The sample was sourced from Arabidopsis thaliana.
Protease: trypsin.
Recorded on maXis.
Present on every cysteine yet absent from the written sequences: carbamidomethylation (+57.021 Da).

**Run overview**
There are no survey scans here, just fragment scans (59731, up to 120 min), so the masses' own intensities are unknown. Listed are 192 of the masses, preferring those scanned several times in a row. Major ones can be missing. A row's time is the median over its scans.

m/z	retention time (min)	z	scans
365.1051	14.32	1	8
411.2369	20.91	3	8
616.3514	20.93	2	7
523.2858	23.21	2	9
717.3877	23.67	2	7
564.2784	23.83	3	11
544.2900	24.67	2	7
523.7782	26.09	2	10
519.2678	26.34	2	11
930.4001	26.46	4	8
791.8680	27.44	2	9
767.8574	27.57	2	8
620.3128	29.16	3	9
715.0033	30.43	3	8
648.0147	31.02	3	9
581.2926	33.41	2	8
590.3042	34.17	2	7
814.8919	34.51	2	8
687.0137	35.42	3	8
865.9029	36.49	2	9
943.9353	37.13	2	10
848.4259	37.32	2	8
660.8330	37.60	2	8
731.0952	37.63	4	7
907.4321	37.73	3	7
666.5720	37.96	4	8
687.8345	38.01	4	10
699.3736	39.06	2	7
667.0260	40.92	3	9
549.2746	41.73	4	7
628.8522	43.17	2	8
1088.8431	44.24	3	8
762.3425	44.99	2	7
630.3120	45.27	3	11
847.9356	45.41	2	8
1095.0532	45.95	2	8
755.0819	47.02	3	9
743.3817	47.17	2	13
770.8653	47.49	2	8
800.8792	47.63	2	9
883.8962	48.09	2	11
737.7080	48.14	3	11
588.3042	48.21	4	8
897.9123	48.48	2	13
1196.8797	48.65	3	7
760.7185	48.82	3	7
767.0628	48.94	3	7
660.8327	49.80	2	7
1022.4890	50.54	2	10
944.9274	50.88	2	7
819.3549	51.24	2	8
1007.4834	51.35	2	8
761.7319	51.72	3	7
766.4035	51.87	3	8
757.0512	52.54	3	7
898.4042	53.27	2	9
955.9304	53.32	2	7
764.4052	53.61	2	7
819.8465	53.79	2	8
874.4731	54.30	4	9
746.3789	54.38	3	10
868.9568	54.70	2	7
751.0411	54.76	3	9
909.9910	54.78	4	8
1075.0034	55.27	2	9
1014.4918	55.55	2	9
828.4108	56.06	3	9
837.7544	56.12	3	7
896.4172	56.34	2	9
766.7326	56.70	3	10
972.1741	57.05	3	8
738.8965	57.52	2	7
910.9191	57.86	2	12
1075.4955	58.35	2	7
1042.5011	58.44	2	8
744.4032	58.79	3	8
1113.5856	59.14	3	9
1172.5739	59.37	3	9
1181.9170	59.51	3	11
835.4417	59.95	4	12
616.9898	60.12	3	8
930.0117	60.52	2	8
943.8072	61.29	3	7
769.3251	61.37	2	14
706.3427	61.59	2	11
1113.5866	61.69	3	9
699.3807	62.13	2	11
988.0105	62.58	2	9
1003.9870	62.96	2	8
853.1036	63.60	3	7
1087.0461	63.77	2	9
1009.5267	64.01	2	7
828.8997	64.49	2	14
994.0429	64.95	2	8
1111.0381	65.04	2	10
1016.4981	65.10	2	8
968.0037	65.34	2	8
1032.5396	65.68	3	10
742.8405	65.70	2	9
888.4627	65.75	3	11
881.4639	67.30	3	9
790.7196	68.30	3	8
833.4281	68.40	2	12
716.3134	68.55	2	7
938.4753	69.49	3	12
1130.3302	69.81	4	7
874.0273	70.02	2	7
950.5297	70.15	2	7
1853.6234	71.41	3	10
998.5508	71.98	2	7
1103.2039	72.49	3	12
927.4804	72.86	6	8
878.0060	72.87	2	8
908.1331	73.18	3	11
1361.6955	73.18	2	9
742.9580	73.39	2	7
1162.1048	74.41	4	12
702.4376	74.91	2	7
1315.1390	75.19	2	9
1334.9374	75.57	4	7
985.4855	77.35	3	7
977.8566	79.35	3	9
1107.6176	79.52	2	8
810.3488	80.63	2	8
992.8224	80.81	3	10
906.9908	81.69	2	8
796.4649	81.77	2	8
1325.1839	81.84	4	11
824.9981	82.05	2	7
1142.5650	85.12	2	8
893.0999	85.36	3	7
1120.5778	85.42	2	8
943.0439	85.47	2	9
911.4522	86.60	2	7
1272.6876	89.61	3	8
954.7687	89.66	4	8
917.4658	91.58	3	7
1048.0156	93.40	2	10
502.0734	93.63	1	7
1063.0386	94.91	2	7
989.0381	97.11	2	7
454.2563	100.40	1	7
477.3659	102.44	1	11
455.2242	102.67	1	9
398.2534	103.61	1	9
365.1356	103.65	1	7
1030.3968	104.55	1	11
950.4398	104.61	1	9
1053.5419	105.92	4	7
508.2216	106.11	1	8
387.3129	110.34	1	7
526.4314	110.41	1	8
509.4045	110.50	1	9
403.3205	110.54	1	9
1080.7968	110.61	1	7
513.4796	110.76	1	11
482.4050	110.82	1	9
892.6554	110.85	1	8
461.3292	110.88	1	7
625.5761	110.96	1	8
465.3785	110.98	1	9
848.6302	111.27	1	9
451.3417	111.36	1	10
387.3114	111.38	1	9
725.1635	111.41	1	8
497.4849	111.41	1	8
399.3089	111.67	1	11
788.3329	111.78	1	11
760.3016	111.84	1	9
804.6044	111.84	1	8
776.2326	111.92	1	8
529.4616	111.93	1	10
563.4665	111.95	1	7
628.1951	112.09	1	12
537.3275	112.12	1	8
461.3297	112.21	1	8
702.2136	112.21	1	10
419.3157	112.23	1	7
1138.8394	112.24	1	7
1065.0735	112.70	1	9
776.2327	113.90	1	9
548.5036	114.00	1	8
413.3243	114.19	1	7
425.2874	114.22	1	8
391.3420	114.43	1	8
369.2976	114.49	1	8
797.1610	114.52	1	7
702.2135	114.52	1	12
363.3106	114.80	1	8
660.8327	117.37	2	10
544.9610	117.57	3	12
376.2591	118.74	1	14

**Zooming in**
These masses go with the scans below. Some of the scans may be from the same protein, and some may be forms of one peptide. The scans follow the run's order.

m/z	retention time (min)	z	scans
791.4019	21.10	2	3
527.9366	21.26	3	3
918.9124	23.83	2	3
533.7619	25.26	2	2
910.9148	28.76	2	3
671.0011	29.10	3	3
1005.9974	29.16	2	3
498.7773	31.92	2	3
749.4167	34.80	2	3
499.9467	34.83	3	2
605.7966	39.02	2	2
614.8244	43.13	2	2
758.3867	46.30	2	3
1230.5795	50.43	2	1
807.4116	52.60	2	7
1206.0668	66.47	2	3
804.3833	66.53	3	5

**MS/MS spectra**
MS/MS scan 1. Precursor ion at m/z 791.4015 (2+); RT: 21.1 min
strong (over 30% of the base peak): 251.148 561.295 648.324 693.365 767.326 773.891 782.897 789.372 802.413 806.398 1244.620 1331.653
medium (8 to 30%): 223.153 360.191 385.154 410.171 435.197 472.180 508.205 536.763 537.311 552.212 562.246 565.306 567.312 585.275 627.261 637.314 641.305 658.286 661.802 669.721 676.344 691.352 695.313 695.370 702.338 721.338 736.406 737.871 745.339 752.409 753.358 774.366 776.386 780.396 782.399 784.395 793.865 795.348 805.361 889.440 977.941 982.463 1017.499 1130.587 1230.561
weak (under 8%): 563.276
Marked peaks: y7 802.413; y8 889.440; y9 1017.499; y10 1130.587; y11 1244.620; y12 1331.653; b2 251.148; b5 565.306; b6 693.365; b7 780.396; y7-H2O 784.395; b4-NH3 435.197; b6-NH3 676.344; a2 223.153; a5 537.311; p-H2O 2+ 782.399; p-NH3 2+ 782.897
Top candidate: HLSNLQSPSQSVER (good)
From: Nucleoporin-like protein (At5g20200, F4K465)

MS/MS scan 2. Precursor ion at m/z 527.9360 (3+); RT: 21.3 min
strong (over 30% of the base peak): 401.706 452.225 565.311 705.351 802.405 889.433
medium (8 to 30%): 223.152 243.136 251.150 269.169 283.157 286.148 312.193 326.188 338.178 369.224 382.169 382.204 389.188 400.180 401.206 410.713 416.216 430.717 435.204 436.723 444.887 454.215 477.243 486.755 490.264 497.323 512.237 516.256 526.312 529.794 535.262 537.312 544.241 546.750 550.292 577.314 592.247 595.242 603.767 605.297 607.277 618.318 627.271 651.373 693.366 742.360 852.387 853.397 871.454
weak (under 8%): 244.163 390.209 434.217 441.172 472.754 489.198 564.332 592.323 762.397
Same neutral mass as scan 1, at another charge and at about the same time. The peaks in common include that scan's b2, b5, b6, y7 and y8.
Marked peaks: y4 490.264; y5 618.318; y6 705.351; y7 802.405; y7 2+ 401.706; y8 889.433; b2 251.150; b3 338.178; b4 452.225; b5 565.311; b5 2+ 283.157; b6 693.366; y2-H2O 286.148; b4-H2O 434.217; b4-NH3 435.204; b7-H2O 762.397; b8-NH3 2+ 430.717; a2 223.152; a5 537.312; int(QSPS) 400.180
Top candidate: HLSNLQSPSQSVER (firm)
From: Nucleoporin-like protein (At5g20200, F4K465)

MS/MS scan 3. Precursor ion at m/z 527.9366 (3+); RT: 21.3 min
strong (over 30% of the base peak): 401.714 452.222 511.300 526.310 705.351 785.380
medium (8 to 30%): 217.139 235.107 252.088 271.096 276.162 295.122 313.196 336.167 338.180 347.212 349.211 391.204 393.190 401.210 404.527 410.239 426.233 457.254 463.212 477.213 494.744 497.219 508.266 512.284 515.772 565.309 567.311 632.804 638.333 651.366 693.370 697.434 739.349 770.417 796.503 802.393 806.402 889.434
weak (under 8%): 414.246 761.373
The same neutral mass as scan 1, at another charge and at about the same time. Shared peaks include scan 1's b5, b6 and y8.
Marked peaks: y6 705.351; y7 802.393; y8 889.434; b3 338.180; b4 452.222; b5 565.309; b6 693.370; y7-NH3 785.380; y7-NH3 2+ 393.190; int(LQSP) 426.233
Top candidate: HLSNLQSPSQSVER (good)
From: Nucleoporin-like protein (At5g20200, F4K465)

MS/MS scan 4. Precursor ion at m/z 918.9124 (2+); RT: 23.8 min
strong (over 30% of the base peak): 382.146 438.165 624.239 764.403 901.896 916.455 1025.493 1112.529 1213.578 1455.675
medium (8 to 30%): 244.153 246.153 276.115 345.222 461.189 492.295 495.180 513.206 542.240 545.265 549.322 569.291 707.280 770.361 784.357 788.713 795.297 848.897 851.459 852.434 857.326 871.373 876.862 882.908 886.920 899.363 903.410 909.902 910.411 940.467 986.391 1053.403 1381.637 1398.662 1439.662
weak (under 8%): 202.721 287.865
Marked peaks: y2 246.153; y3 345.222; y4 492.295; y5 549.322; y7 764.403; y10 1025.493; y11 1112.529; y12 1213.578; y14 1398.662; y15 1455.675; b3 382.146; b6 624.239; b9 899.363; b10 986.391; y14-NH3 1381.637; b7-H2O 707.280; b8-NH3 795.297; p-H2O 2+ 909.902; p-NH3 2+ 910.411
Top candidate: AYM(+15.99)GGQTSSSSSQGFVAR (firm)
From: Nucleoporin-like protein (At5g20200, F4K465)

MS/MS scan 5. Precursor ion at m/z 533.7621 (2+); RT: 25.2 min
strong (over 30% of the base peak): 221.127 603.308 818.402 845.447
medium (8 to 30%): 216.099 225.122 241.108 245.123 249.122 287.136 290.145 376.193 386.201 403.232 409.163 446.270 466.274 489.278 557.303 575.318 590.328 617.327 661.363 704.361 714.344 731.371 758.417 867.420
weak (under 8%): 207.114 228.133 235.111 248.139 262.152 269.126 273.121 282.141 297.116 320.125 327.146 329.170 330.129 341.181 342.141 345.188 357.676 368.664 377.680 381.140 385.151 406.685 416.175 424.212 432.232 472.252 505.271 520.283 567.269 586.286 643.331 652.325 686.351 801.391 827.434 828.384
Marked peaks: y2 290.145; y3 403.232; y5 603.308; y6 731.371; y7 818.402; b2 249.122; y2-NH3 273.121; y3-NH3 386.201; y5-NH3 586.286; y6-NH3 714.344; y6-NH3 2+ 357.676; a2 221.127; int(SQ) 216.099; int(SQA-H2O) 269.126; int(SQA) 287.136; int(SQAE) 416.175
Top candidate: TFSQAEIDR (firm)
From: Nucleoporin-like protein (At5g20200, F4K465)

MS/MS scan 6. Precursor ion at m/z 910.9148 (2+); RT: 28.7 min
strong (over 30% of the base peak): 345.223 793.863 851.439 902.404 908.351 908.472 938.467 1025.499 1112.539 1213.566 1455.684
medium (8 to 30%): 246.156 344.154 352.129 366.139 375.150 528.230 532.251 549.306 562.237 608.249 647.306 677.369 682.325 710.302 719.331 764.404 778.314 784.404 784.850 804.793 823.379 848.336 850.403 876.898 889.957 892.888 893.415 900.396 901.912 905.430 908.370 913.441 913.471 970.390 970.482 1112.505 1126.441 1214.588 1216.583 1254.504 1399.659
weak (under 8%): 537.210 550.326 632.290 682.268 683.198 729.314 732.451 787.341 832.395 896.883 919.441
Relative to scan 4, the neutral mass is about 16.00 Da lighter. Shared peaks include that scan's y2, y3, y7, y10, y11, y12 and y15. Moved by the same mass: scan 4's b6 to 608.249, b10 to 970.390.
Marked peaks: y2 246.156; y3 345.223; y5 549.306; y6 677.369; y7 764.404; y8 851.439; y9 938.467; y10 1025.499; y11 1112.539; y12 1213.566; y15 1455.684; y16 2+ 793.863; b6 608.249; b10 970.390; y15-H2O 2+ 719.331; y16-H2O 2+ 784.850; b8-H2O 778.314; b12-H2O 1126.441; b13-H2O 1254.504; p-H2O 2+ 901.912; p-NH3 2+ 902.404; int(GGQT) 344.154; int(YMG) 352.129
Top candidate: AYMGGQTSSSSSQGFVAR (firm)
From: Nucleoporin-like protein (At5g20200, F4K465)

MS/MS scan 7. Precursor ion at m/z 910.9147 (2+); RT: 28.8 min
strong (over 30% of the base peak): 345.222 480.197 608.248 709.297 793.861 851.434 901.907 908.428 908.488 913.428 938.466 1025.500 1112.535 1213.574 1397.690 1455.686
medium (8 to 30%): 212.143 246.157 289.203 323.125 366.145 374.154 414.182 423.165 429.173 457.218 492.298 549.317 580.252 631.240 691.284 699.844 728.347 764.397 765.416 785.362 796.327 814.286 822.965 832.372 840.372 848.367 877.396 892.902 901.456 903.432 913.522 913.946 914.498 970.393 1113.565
The same precursor as scan 6 and at about the same time. Shared peaks include that scan's y7, y8, y9, y10, y11, y12, y15 and y16 2+.
Marked peaks: y2 246.157; y3 345.222; y4 492.298; y5 549.317; y7 764.397; y8 851.434; y9 938.466; y10 1025.500; y11 1112.535; y12 1213.574; y14 2+ 699.844; y15 1455.686; y15 2+ 728.347; y16 2+ 793.861; b3 366.145; b4 423.165; b5 480.197; b6 608.248; b7 709.297; b8 796.327; b10 970.393; y16-NH3 2+ 785.362; b7-H2O 691.284; a6 580.252; p-H2O 2+ 901.907
Top candidate: AYMGGQTSSSSSQGFVAR (firm)
From: Nucleoporin-like protein (At5g20200, F4K465)

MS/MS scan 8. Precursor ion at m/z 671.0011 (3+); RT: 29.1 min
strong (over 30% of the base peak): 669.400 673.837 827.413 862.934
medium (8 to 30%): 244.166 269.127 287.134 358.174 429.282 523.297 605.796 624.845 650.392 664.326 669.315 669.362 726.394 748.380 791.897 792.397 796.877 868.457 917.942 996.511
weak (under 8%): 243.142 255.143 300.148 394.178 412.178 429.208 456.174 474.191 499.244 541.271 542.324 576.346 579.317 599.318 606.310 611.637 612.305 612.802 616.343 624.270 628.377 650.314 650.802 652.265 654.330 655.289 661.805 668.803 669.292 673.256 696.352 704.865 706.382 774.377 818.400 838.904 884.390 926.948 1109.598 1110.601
Marked peaks: y2 244.166; y4 429.282; y5 576.346; y7 868.457; y8 996.511; y9 1109.598; y13 2+ 704.865; y14 2+ 748.380; y15 2+ 791.897; y16 2+ 827.413; y17 2+ 862.934; b3 287.134; b4 358.174; b5 429.208; y13-NH3 2+ 696.352; b3-H2O 269.127; b5-NH3 412.178; b11-H2O 884.390; y15 2+ isotope 792.397
Top candidate: GTQAASSGGNALQYEFGKPK (firm)
From: Nucleoporin-like protein (At5g20200, F4K465)

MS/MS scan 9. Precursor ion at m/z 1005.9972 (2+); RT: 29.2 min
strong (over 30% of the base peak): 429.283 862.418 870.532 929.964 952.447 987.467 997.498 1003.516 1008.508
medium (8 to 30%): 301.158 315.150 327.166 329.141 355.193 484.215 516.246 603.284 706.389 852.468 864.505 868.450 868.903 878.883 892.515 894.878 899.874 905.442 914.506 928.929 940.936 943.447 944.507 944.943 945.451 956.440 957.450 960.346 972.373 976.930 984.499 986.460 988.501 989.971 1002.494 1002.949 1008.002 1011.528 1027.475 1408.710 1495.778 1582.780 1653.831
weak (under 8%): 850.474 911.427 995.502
Marked peaks: y4 429.283; y7 868.450; y13 1408.710; y14 1495.778; y15 1582.780; y16 1653.831; b6 516.246; b7 603.284; p-NH3 2+ 997.498
Top candidate: GTQAASSGGNALQYEFGKPK (good)
From: Nucleoporin-like protein (At5g20200, F4K465)

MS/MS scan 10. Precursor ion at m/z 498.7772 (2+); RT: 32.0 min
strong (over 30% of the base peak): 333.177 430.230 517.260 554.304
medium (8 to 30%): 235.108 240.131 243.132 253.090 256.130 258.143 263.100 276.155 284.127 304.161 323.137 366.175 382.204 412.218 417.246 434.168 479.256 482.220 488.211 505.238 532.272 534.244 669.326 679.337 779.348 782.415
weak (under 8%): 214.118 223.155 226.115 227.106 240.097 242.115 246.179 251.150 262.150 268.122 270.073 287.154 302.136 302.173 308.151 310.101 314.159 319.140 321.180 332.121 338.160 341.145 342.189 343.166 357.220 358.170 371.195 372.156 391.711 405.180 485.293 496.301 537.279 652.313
Marked peaks: y2 304.161; y3 417.246; y4 554.304; y5 669.326; y6 782.415; y6 2+ 391.711; y4-NH3 537.279
Top candidate: TILDHLER (firm)
From: Nucleoporin-like protein (At5g20200, F4K465)

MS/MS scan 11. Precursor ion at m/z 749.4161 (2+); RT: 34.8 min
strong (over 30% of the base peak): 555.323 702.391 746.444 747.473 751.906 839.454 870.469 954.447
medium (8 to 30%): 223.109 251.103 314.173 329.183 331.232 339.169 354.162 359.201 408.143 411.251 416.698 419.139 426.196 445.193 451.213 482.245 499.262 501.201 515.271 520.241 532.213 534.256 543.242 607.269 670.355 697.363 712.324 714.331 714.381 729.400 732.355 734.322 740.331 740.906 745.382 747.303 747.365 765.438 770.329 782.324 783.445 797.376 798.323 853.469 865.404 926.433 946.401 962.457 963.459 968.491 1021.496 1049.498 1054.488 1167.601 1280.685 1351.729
Marked peaks: y3 331.232; b6 670.355; b7 783.445; b8 870.469; b11 1167.601; b12 1280.685; b13 1351.729; b7-H2O 765.438; p-NH3 2+ 740.906
Top candidate: IRDEVGLSPAELAK (good)
From: Nucleoporin-like protein (At5g20200, F4K465)
Likely also present: SYVTSPPSFSNDAK [z=2] - b2 251.103; y5 534.256; b7 732.355; y8 865.404; y9 962.457; y10 1049.498

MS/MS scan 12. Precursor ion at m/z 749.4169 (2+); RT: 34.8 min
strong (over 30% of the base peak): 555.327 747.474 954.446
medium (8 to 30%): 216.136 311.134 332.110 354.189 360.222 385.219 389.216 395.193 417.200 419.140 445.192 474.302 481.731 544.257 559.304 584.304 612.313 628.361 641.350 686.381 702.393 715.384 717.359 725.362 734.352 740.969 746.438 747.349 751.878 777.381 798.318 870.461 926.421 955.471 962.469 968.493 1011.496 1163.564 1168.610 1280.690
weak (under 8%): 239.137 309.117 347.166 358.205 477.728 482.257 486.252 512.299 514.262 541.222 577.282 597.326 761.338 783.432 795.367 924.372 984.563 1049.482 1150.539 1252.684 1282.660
Same precursor as scan 11 and at about the same time. Shared peaks include scan 11's b7, b8 and b12.
Marked peaks: y6 628.361; y7 2+ 358.205; y10 984.563; b3 385.219; b4 514.262; b7 783.432; b8 870.461; b11 2+ 584.304; b12 1280.690; a12 1252.684
Top candidate: IRDEVGLSPAELAK (good)
From: Nucleoporin-like protein (At5g20200, F4K465)

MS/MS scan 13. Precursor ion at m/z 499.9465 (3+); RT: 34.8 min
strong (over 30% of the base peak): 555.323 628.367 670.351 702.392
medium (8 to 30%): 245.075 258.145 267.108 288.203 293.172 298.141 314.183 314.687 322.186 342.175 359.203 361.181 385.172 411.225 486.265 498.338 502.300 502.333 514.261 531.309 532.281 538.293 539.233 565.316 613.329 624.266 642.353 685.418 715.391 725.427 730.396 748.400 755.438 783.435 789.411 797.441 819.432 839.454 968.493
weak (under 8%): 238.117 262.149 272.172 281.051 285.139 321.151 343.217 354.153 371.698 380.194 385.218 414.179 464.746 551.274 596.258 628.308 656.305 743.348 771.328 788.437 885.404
Same neutral mass as scan 12, in a different charge state and at about the same time. The peaks in common include that scan's b3, b4, b7 and y6.
Marked peaks: y5 531.309; y6 628.367; y6 2+ 314.687; y7 715.391; b3 385.218; b4 514.261; b5 613.329; b6 670.351; b7 783.435; a4 486.265; a6 642.353; a7 755.438; int(GLS) 258.145; int(PAE) 298.141; int(SPAE) 385.172; int(PAEL) 411.225
Top candidate: IRDEVGLSPAELAK (firm)
From: Nucleoporin-like protein (At5g20200, F4K465)
Likely also present: SSDEIEHFPVPSR [z=3] - y2 262.149; y3 359.203; y5 555.323; y6 702.392; y7 839.454; y8 968.493

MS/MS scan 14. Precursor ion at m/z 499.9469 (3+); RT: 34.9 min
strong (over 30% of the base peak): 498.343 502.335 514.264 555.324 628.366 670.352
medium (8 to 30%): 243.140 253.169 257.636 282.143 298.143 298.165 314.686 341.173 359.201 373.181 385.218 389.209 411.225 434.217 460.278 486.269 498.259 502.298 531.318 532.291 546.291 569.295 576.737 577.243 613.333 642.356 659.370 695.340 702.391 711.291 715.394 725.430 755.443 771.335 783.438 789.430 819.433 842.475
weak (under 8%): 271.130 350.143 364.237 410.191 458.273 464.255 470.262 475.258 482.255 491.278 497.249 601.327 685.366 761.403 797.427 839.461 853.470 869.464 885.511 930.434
The same neutral mass as scan 12, in a different charge state and at about the same time. Recurring here: scan 12's b3, b4, b7 and y6.
Marked peaks: y4 460.278; y5 531.318; y6 628.366; y6 2+ 314.686; y7 715.394; y9 885.511; b3 385.218; b4 514.264; b4 2+ 257.636; b5 613.333; b6 670.352; b7 783.438; b2-NH3 253.169; b5-H2O 2+ 298.165; b9-H2O 2+ 475.258; a4 486.269; a6 642.356; a7 755.443; int(PAE) 298.143; int(PAEL) 411.225
Top candidate: IRDEVGLSPAELAK (firm)
From: Nucleoporin-like protein (At5g20200, F4K465)
Likely also present: SSDEIEHFPVPSR [z=3] - y4 458.273; y5 555.324; y6 702.391; y7 839.461

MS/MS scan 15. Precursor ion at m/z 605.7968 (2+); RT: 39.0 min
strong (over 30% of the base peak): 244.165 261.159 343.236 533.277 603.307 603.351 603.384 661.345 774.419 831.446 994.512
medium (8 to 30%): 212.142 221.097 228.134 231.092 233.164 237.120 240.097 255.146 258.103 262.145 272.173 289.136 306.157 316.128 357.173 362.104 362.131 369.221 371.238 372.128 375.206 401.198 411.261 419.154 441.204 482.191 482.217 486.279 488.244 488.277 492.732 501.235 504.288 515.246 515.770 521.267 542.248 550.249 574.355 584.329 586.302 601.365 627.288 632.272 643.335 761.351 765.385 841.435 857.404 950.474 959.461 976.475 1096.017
Marked peaks: y2 272.173; y4 533.277; y5 661.345; y6 774.419; y7 831.446; y8 994.512; b5 550.249; y2-NH3 255.146; b3-H2O 362.131; b4-H2O 419.154
Top candidate: ESYGLQNFPR (firm)
From: Nucleoporin-like protein (At5g20200, F4K465)

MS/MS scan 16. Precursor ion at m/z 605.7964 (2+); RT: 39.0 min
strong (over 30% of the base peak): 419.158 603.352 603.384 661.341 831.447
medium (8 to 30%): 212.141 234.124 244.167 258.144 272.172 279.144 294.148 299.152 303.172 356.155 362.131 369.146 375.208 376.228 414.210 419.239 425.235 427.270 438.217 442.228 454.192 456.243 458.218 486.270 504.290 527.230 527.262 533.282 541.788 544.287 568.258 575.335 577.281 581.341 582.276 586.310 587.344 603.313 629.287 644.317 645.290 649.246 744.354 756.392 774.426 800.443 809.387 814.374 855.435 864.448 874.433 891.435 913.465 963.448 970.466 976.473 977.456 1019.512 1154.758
The same precursor as scan 15 and at about the same time. Shared peaks include scan 15's y2, y4, y5, y6 and y7.
Marked peaks: y2 272.172; y3 419.239; y4 533.282; y5 661.341; y6 774.426; y7 831.447; y5-NH3 644.317; b3-H2O 362.131; b4-H2O 419.158
Top candidate: ESYGLQNFPR (firm)
From: Nucleoporin-like protein (At5g20200, F4K465)

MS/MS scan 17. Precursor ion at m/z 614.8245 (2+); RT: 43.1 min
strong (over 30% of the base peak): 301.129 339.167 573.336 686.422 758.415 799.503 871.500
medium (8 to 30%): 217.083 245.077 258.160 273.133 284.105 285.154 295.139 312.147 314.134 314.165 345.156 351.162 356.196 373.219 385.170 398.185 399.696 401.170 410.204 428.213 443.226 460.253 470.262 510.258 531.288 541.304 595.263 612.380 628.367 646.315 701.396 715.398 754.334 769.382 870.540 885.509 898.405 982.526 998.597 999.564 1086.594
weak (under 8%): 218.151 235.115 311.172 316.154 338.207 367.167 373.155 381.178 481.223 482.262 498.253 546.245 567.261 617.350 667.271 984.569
Against scan 13, this peptide measures about 269.18 Da lighter. The peaks in common include that scan's y6 and y7. Moved by the same mass: that scan's b4 to 245.077 (b2 here), b6 to 401.170 (b4 here).
Marked peaks: y2 218.151; y6 628.367; y7 715.398; y9 885.509; y10 984.569; b2 245.077; b4 401.170; b8 769.382; b9 898.405; a2 217.083; a3 316.154
Top candidate: DEVGLSPAELAK (firm)
From: Nucleoporin-like protein (At5g20200, F4K465)

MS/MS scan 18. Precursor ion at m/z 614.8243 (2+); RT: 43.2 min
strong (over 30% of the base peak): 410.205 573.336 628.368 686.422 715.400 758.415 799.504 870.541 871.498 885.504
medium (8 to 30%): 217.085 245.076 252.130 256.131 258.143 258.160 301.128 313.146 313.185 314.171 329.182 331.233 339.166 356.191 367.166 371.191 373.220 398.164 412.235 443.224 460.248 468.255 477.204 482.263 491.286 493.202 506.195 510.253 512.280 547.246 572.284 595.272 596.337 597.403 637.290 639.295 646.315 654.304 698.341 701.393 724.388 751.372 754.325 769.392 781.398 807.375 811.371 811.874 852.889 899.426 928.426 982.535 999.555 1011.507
The same precursor as scan 17 and at about the same time. Shared peaks include that scan's b2, y6, y7 and y9.
Marked peaks: y3 331.233; y6 628.368; y7 715.400; y9 885.504; b2 245.076; b7 698.341; b10 1011.507; b8-H2O 751.372; a2 217.085
Top candidate: DEVGLSPAELAK (firm)
From: Nucleoporin-like protein (At5g20200, F4K465)

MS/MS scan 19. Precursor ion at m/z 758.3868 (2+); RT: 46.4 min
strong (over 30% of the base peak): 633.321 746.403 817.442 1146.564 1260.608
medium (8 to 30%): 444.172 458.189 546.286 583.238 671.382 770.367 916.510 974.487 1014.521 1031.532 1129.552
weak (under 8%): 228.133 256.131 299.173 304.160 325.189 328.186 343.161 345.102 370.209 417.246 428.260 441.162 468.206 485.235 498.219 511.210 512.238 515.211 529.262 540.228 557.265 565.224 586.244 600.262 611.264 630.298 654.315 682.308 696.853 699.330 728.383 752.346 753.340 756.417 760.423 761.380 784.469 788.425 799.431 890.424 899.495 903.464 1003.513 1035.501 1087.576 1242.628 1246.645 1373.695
Marked peaks: y2 304.160; y3 417.246; y4 546.286; y5 633.321; y6 746.403; y7 817.442; y8 916.510; y9 1031.532; y10 1146.564; y11 1260.608; y12 1373.695; b4 370.209; b5 485.235; b6 600.262; b7 699.330; b8 770.367; y4-NH3 529.262; y7-H2O 799.431; b5-NH3 468.206; b6-NH3 583.238; b7-NH3 682.308; b8-NH3 753.340; int(LN) 228.133; int(ALN) 299.173; int(LND) 343.161; int(NDD) 345.102; int(NDDV) 444.172; int(LNDD) 458.189
Top candidate: AALNDDVAISELER (firm)
From: Nucleoporin-like protein (At5g20200, F4K465)

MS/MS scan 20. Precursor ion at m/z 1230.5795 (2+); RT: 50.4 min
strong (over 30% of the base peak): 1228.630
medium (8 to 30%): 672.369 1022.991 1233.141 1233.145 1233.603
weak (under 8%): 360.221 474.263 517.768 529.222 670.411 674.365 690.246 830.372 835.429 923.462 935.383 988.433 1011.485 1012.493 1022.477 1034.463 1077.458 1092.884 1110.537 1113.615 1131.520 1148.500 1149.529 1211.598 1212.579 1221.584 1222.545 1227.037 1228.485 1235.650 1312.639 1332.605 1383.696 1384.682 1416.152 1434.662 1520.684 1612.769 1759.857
Marked peaks: y4 360.221; y6 474.263; y8 672.369; y9 835.429; y12 1110.537; y13 1211.598; y14 1312.639; y15 1383.696; y18 1612.769; y19 1759.857; b5 529.222; b12 1148.500; y22-NH3 2+ 1022.477; b8-H2O 830.372; b10-H2O 988.433; b14-H2O 1332.605; b15-NH3 1434.662; b16-H2O 1520.684; p-H2O 2+ 1221.584
Top candidate: (+42.01)-ATQGEATFSAAATTTSSYPTGGVGGK (good)
From: Nucleoporin-like protein (At5g20200, F4K465)

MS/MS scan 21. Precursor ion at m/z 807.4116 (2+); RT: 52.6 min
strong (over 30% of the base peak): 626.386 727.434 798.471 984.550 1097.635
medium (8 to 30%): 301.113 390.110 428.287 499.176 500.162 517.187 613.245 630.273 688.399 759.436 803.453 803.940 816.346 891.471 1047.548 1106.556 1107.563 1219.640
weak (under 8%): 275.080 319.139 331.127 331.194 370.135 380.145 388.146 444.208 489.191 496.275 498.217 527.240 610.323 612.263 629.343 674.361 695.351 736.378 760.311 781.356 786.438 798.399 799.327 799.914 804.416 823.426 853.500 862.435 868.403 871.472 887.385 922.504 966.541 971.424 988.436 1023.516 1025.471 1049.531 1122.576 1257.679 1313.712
Marked peaks: y4 428.287; y6 626.386; y7 727.434; y8 798.471; y9 984.550; y10 1097.635; y12 1313.712; b3 301.113; b4 388.146; b5 517.187; b6 630.273; b7 816.346; b8 887.385; b9 988.436; y9-H2O 966.541; b4-H2O 370.135; b5-H2O 499.176; b5-NH3 500.162; b6-H2O 612.263; b6-NH3 613.245; b7-NH3 799.327; a5 489.191; p-H2O 2+ 798.399; int(NSE) 331.127; int(NSEI) 444.208
Top candidate: DANSEIWATPTPLAK (fair) / DANSELWATPTPLAK (speculative)
I/L variants: identical fragment masses.
From: Nucleoporin-like protein (At5g20200, F4K465)
Likely also present: GFNWGSAGVSTSVWR [z=2] - b3 319.139; y8 891.471; y10 1049.531; y11 1106.556

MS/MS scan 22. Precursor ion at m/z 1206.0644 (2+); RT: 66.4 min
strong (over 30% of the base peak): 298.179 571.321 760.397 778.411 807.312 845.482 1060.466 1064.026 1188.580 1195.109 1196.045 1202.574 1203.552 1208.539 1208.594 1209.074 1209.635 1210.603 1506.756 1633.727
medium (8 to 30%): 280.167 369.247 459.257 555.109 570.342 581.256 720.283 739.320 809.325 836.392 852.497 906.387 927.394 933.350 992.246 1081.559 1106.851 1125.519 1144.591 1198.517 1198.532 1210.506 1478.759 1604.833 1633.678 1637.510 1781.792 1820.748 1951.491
Marked peaks: y6 720.283; y7 807.312; y8 906.387; y15 1633.727; b3 298.179; b7 778.411; b15 1604.833; b3-H2O 280.167; b7-H2O 760.397
Top candidate: SPLVFSFPSVSEEVVSEDDDAR (tentative)
From: Nucleoporin-like protein (At5g20200, F4K465), if the peptide is right

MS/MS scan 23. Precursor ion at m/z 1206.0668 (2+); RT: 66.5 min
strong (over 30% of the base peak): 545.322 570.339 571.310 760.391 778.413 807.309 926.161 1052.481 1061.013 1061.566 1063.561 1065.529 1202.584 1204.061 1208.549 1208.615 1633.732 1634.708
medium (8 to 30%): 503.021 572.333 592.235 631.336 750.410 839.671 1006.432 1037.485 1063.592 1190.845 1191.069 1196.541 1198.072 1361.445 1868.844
Marked peaks: y7 807.309; y15 1633.732; b6 631.336; b7 778.413; b10 1061.566; b7-H2O 760.391
Top candidate: SPLVFSFPSVSEEVVSEDDDAR (tentative)
From: Nucleoporin-like protein (At5g20200, F4K465), if the peptide is right

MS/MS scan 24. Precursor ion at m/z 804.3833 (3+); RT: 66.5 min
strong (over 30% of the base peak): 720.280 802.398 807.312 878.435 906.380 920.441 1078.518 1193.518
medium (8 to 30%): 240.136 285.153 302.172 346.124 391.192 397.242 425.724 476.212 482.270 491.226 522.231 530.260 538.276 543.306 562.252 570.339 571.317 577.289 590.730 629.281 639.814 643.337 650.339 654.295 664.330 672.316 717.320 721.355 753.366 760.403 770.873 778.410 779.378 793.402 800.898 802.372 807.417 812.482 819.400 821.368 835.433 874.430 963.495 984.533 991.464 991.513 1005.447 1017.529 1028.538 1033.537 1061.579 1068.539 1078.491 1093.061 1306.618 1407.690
Marked peaks: y4 476.212; y6 720.280; y7 807.312; y8 906.380; y9 1005.447; b4 397.242; b7 778.410; b10 1061.579; b7-H2O 760.403; int(SEE) 346.124; int(PSVSEE) 629.281
Top candidate: SPLVFSFPSVSEEVVSEDDDAR (good)
From: Nucleoporin-like protein (At5g20200, F4K465)

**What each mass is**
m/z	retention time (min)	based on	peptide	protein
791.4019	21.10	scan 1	HLSNLQSPSQSVER	Nucleoporin-like protein (F4K465)
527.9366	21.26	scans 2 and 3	HLSNLQSPSQSVER	Nucleoporin-like protein (F4K465)
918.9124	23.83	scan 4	AYM(+15.99)GGQTSSSSSQGFVAR	Nucleoporin-like protein (F4K465)
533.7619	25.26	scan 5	TFSQAEIDR	Nucleoporin-like protein (F4K465)
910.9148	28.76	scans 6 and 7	AYMGGQTSSSSSQGFVAR	Nucleoporin-like protein (F4K465)
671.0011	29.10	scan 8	GTQAASSGGNALQYEFGKPK	Nucleoporin-like protein (F4K465)
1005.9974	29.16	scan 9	GTQAASSGGNALQYEFGKPK	Nucleoporin-like protein (F4K465)
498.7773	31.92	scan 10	TILDHLER	Nucleoporin-like protein (F4K465)
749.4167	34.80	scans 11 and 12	IRDEVGLSPAELAK	Nucleoporin-like protein (F4K465)
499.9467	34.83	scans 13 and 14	IRDEVGLSPAELAK	Nucleoporin-like protein (F4K465)
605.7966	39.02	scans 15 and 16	ESYGLQNFPR	Nucleoporin-like protein (F4K465)
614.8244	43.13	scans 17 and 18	DEVGLSPAELAK	Nucleoporin-like protein (F4K465)
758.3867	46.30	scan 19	AALNDDVAISELER	Nucleoporin-like protein (F4K465)
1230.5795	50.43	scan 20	(+42.01)-ATQGEATFSAAATTTSSYPTGGVGGK	Nucleoporin-like protein (F4K465)
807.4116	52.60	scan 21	DANSEIWATPTPLAK (I or L uncertain)	Nucleoporin-like protein (F4K465)
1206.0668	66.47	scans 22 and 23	SPLVFSFPSVSEEVVSEDDDAR (uncertain)	Nucleoporin-like protein (F4K465), if the peptide is right
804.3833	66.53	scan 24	SPLVFSFPSVSEEVVSEDDDAR	Nucleoporin-like protein (F4K465)

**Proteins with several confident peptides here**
- Scans 1, 2, 3, 4, 5, 6, 7, 8, 9, 10, 11, 12, 13, 14, 15, 16, 17, 18, 19, 20, 21 and 24: 12 peptides of Nucleoporin-like protein (At5g20200, F4K465). These scans cover residues 2-27, 150-163, 169-177, 225-239, 248-279, 326-335, 360-373, 463-470, 561-580 and 714-735 of its 762 residues. Scans 22 and 23 may belong here too.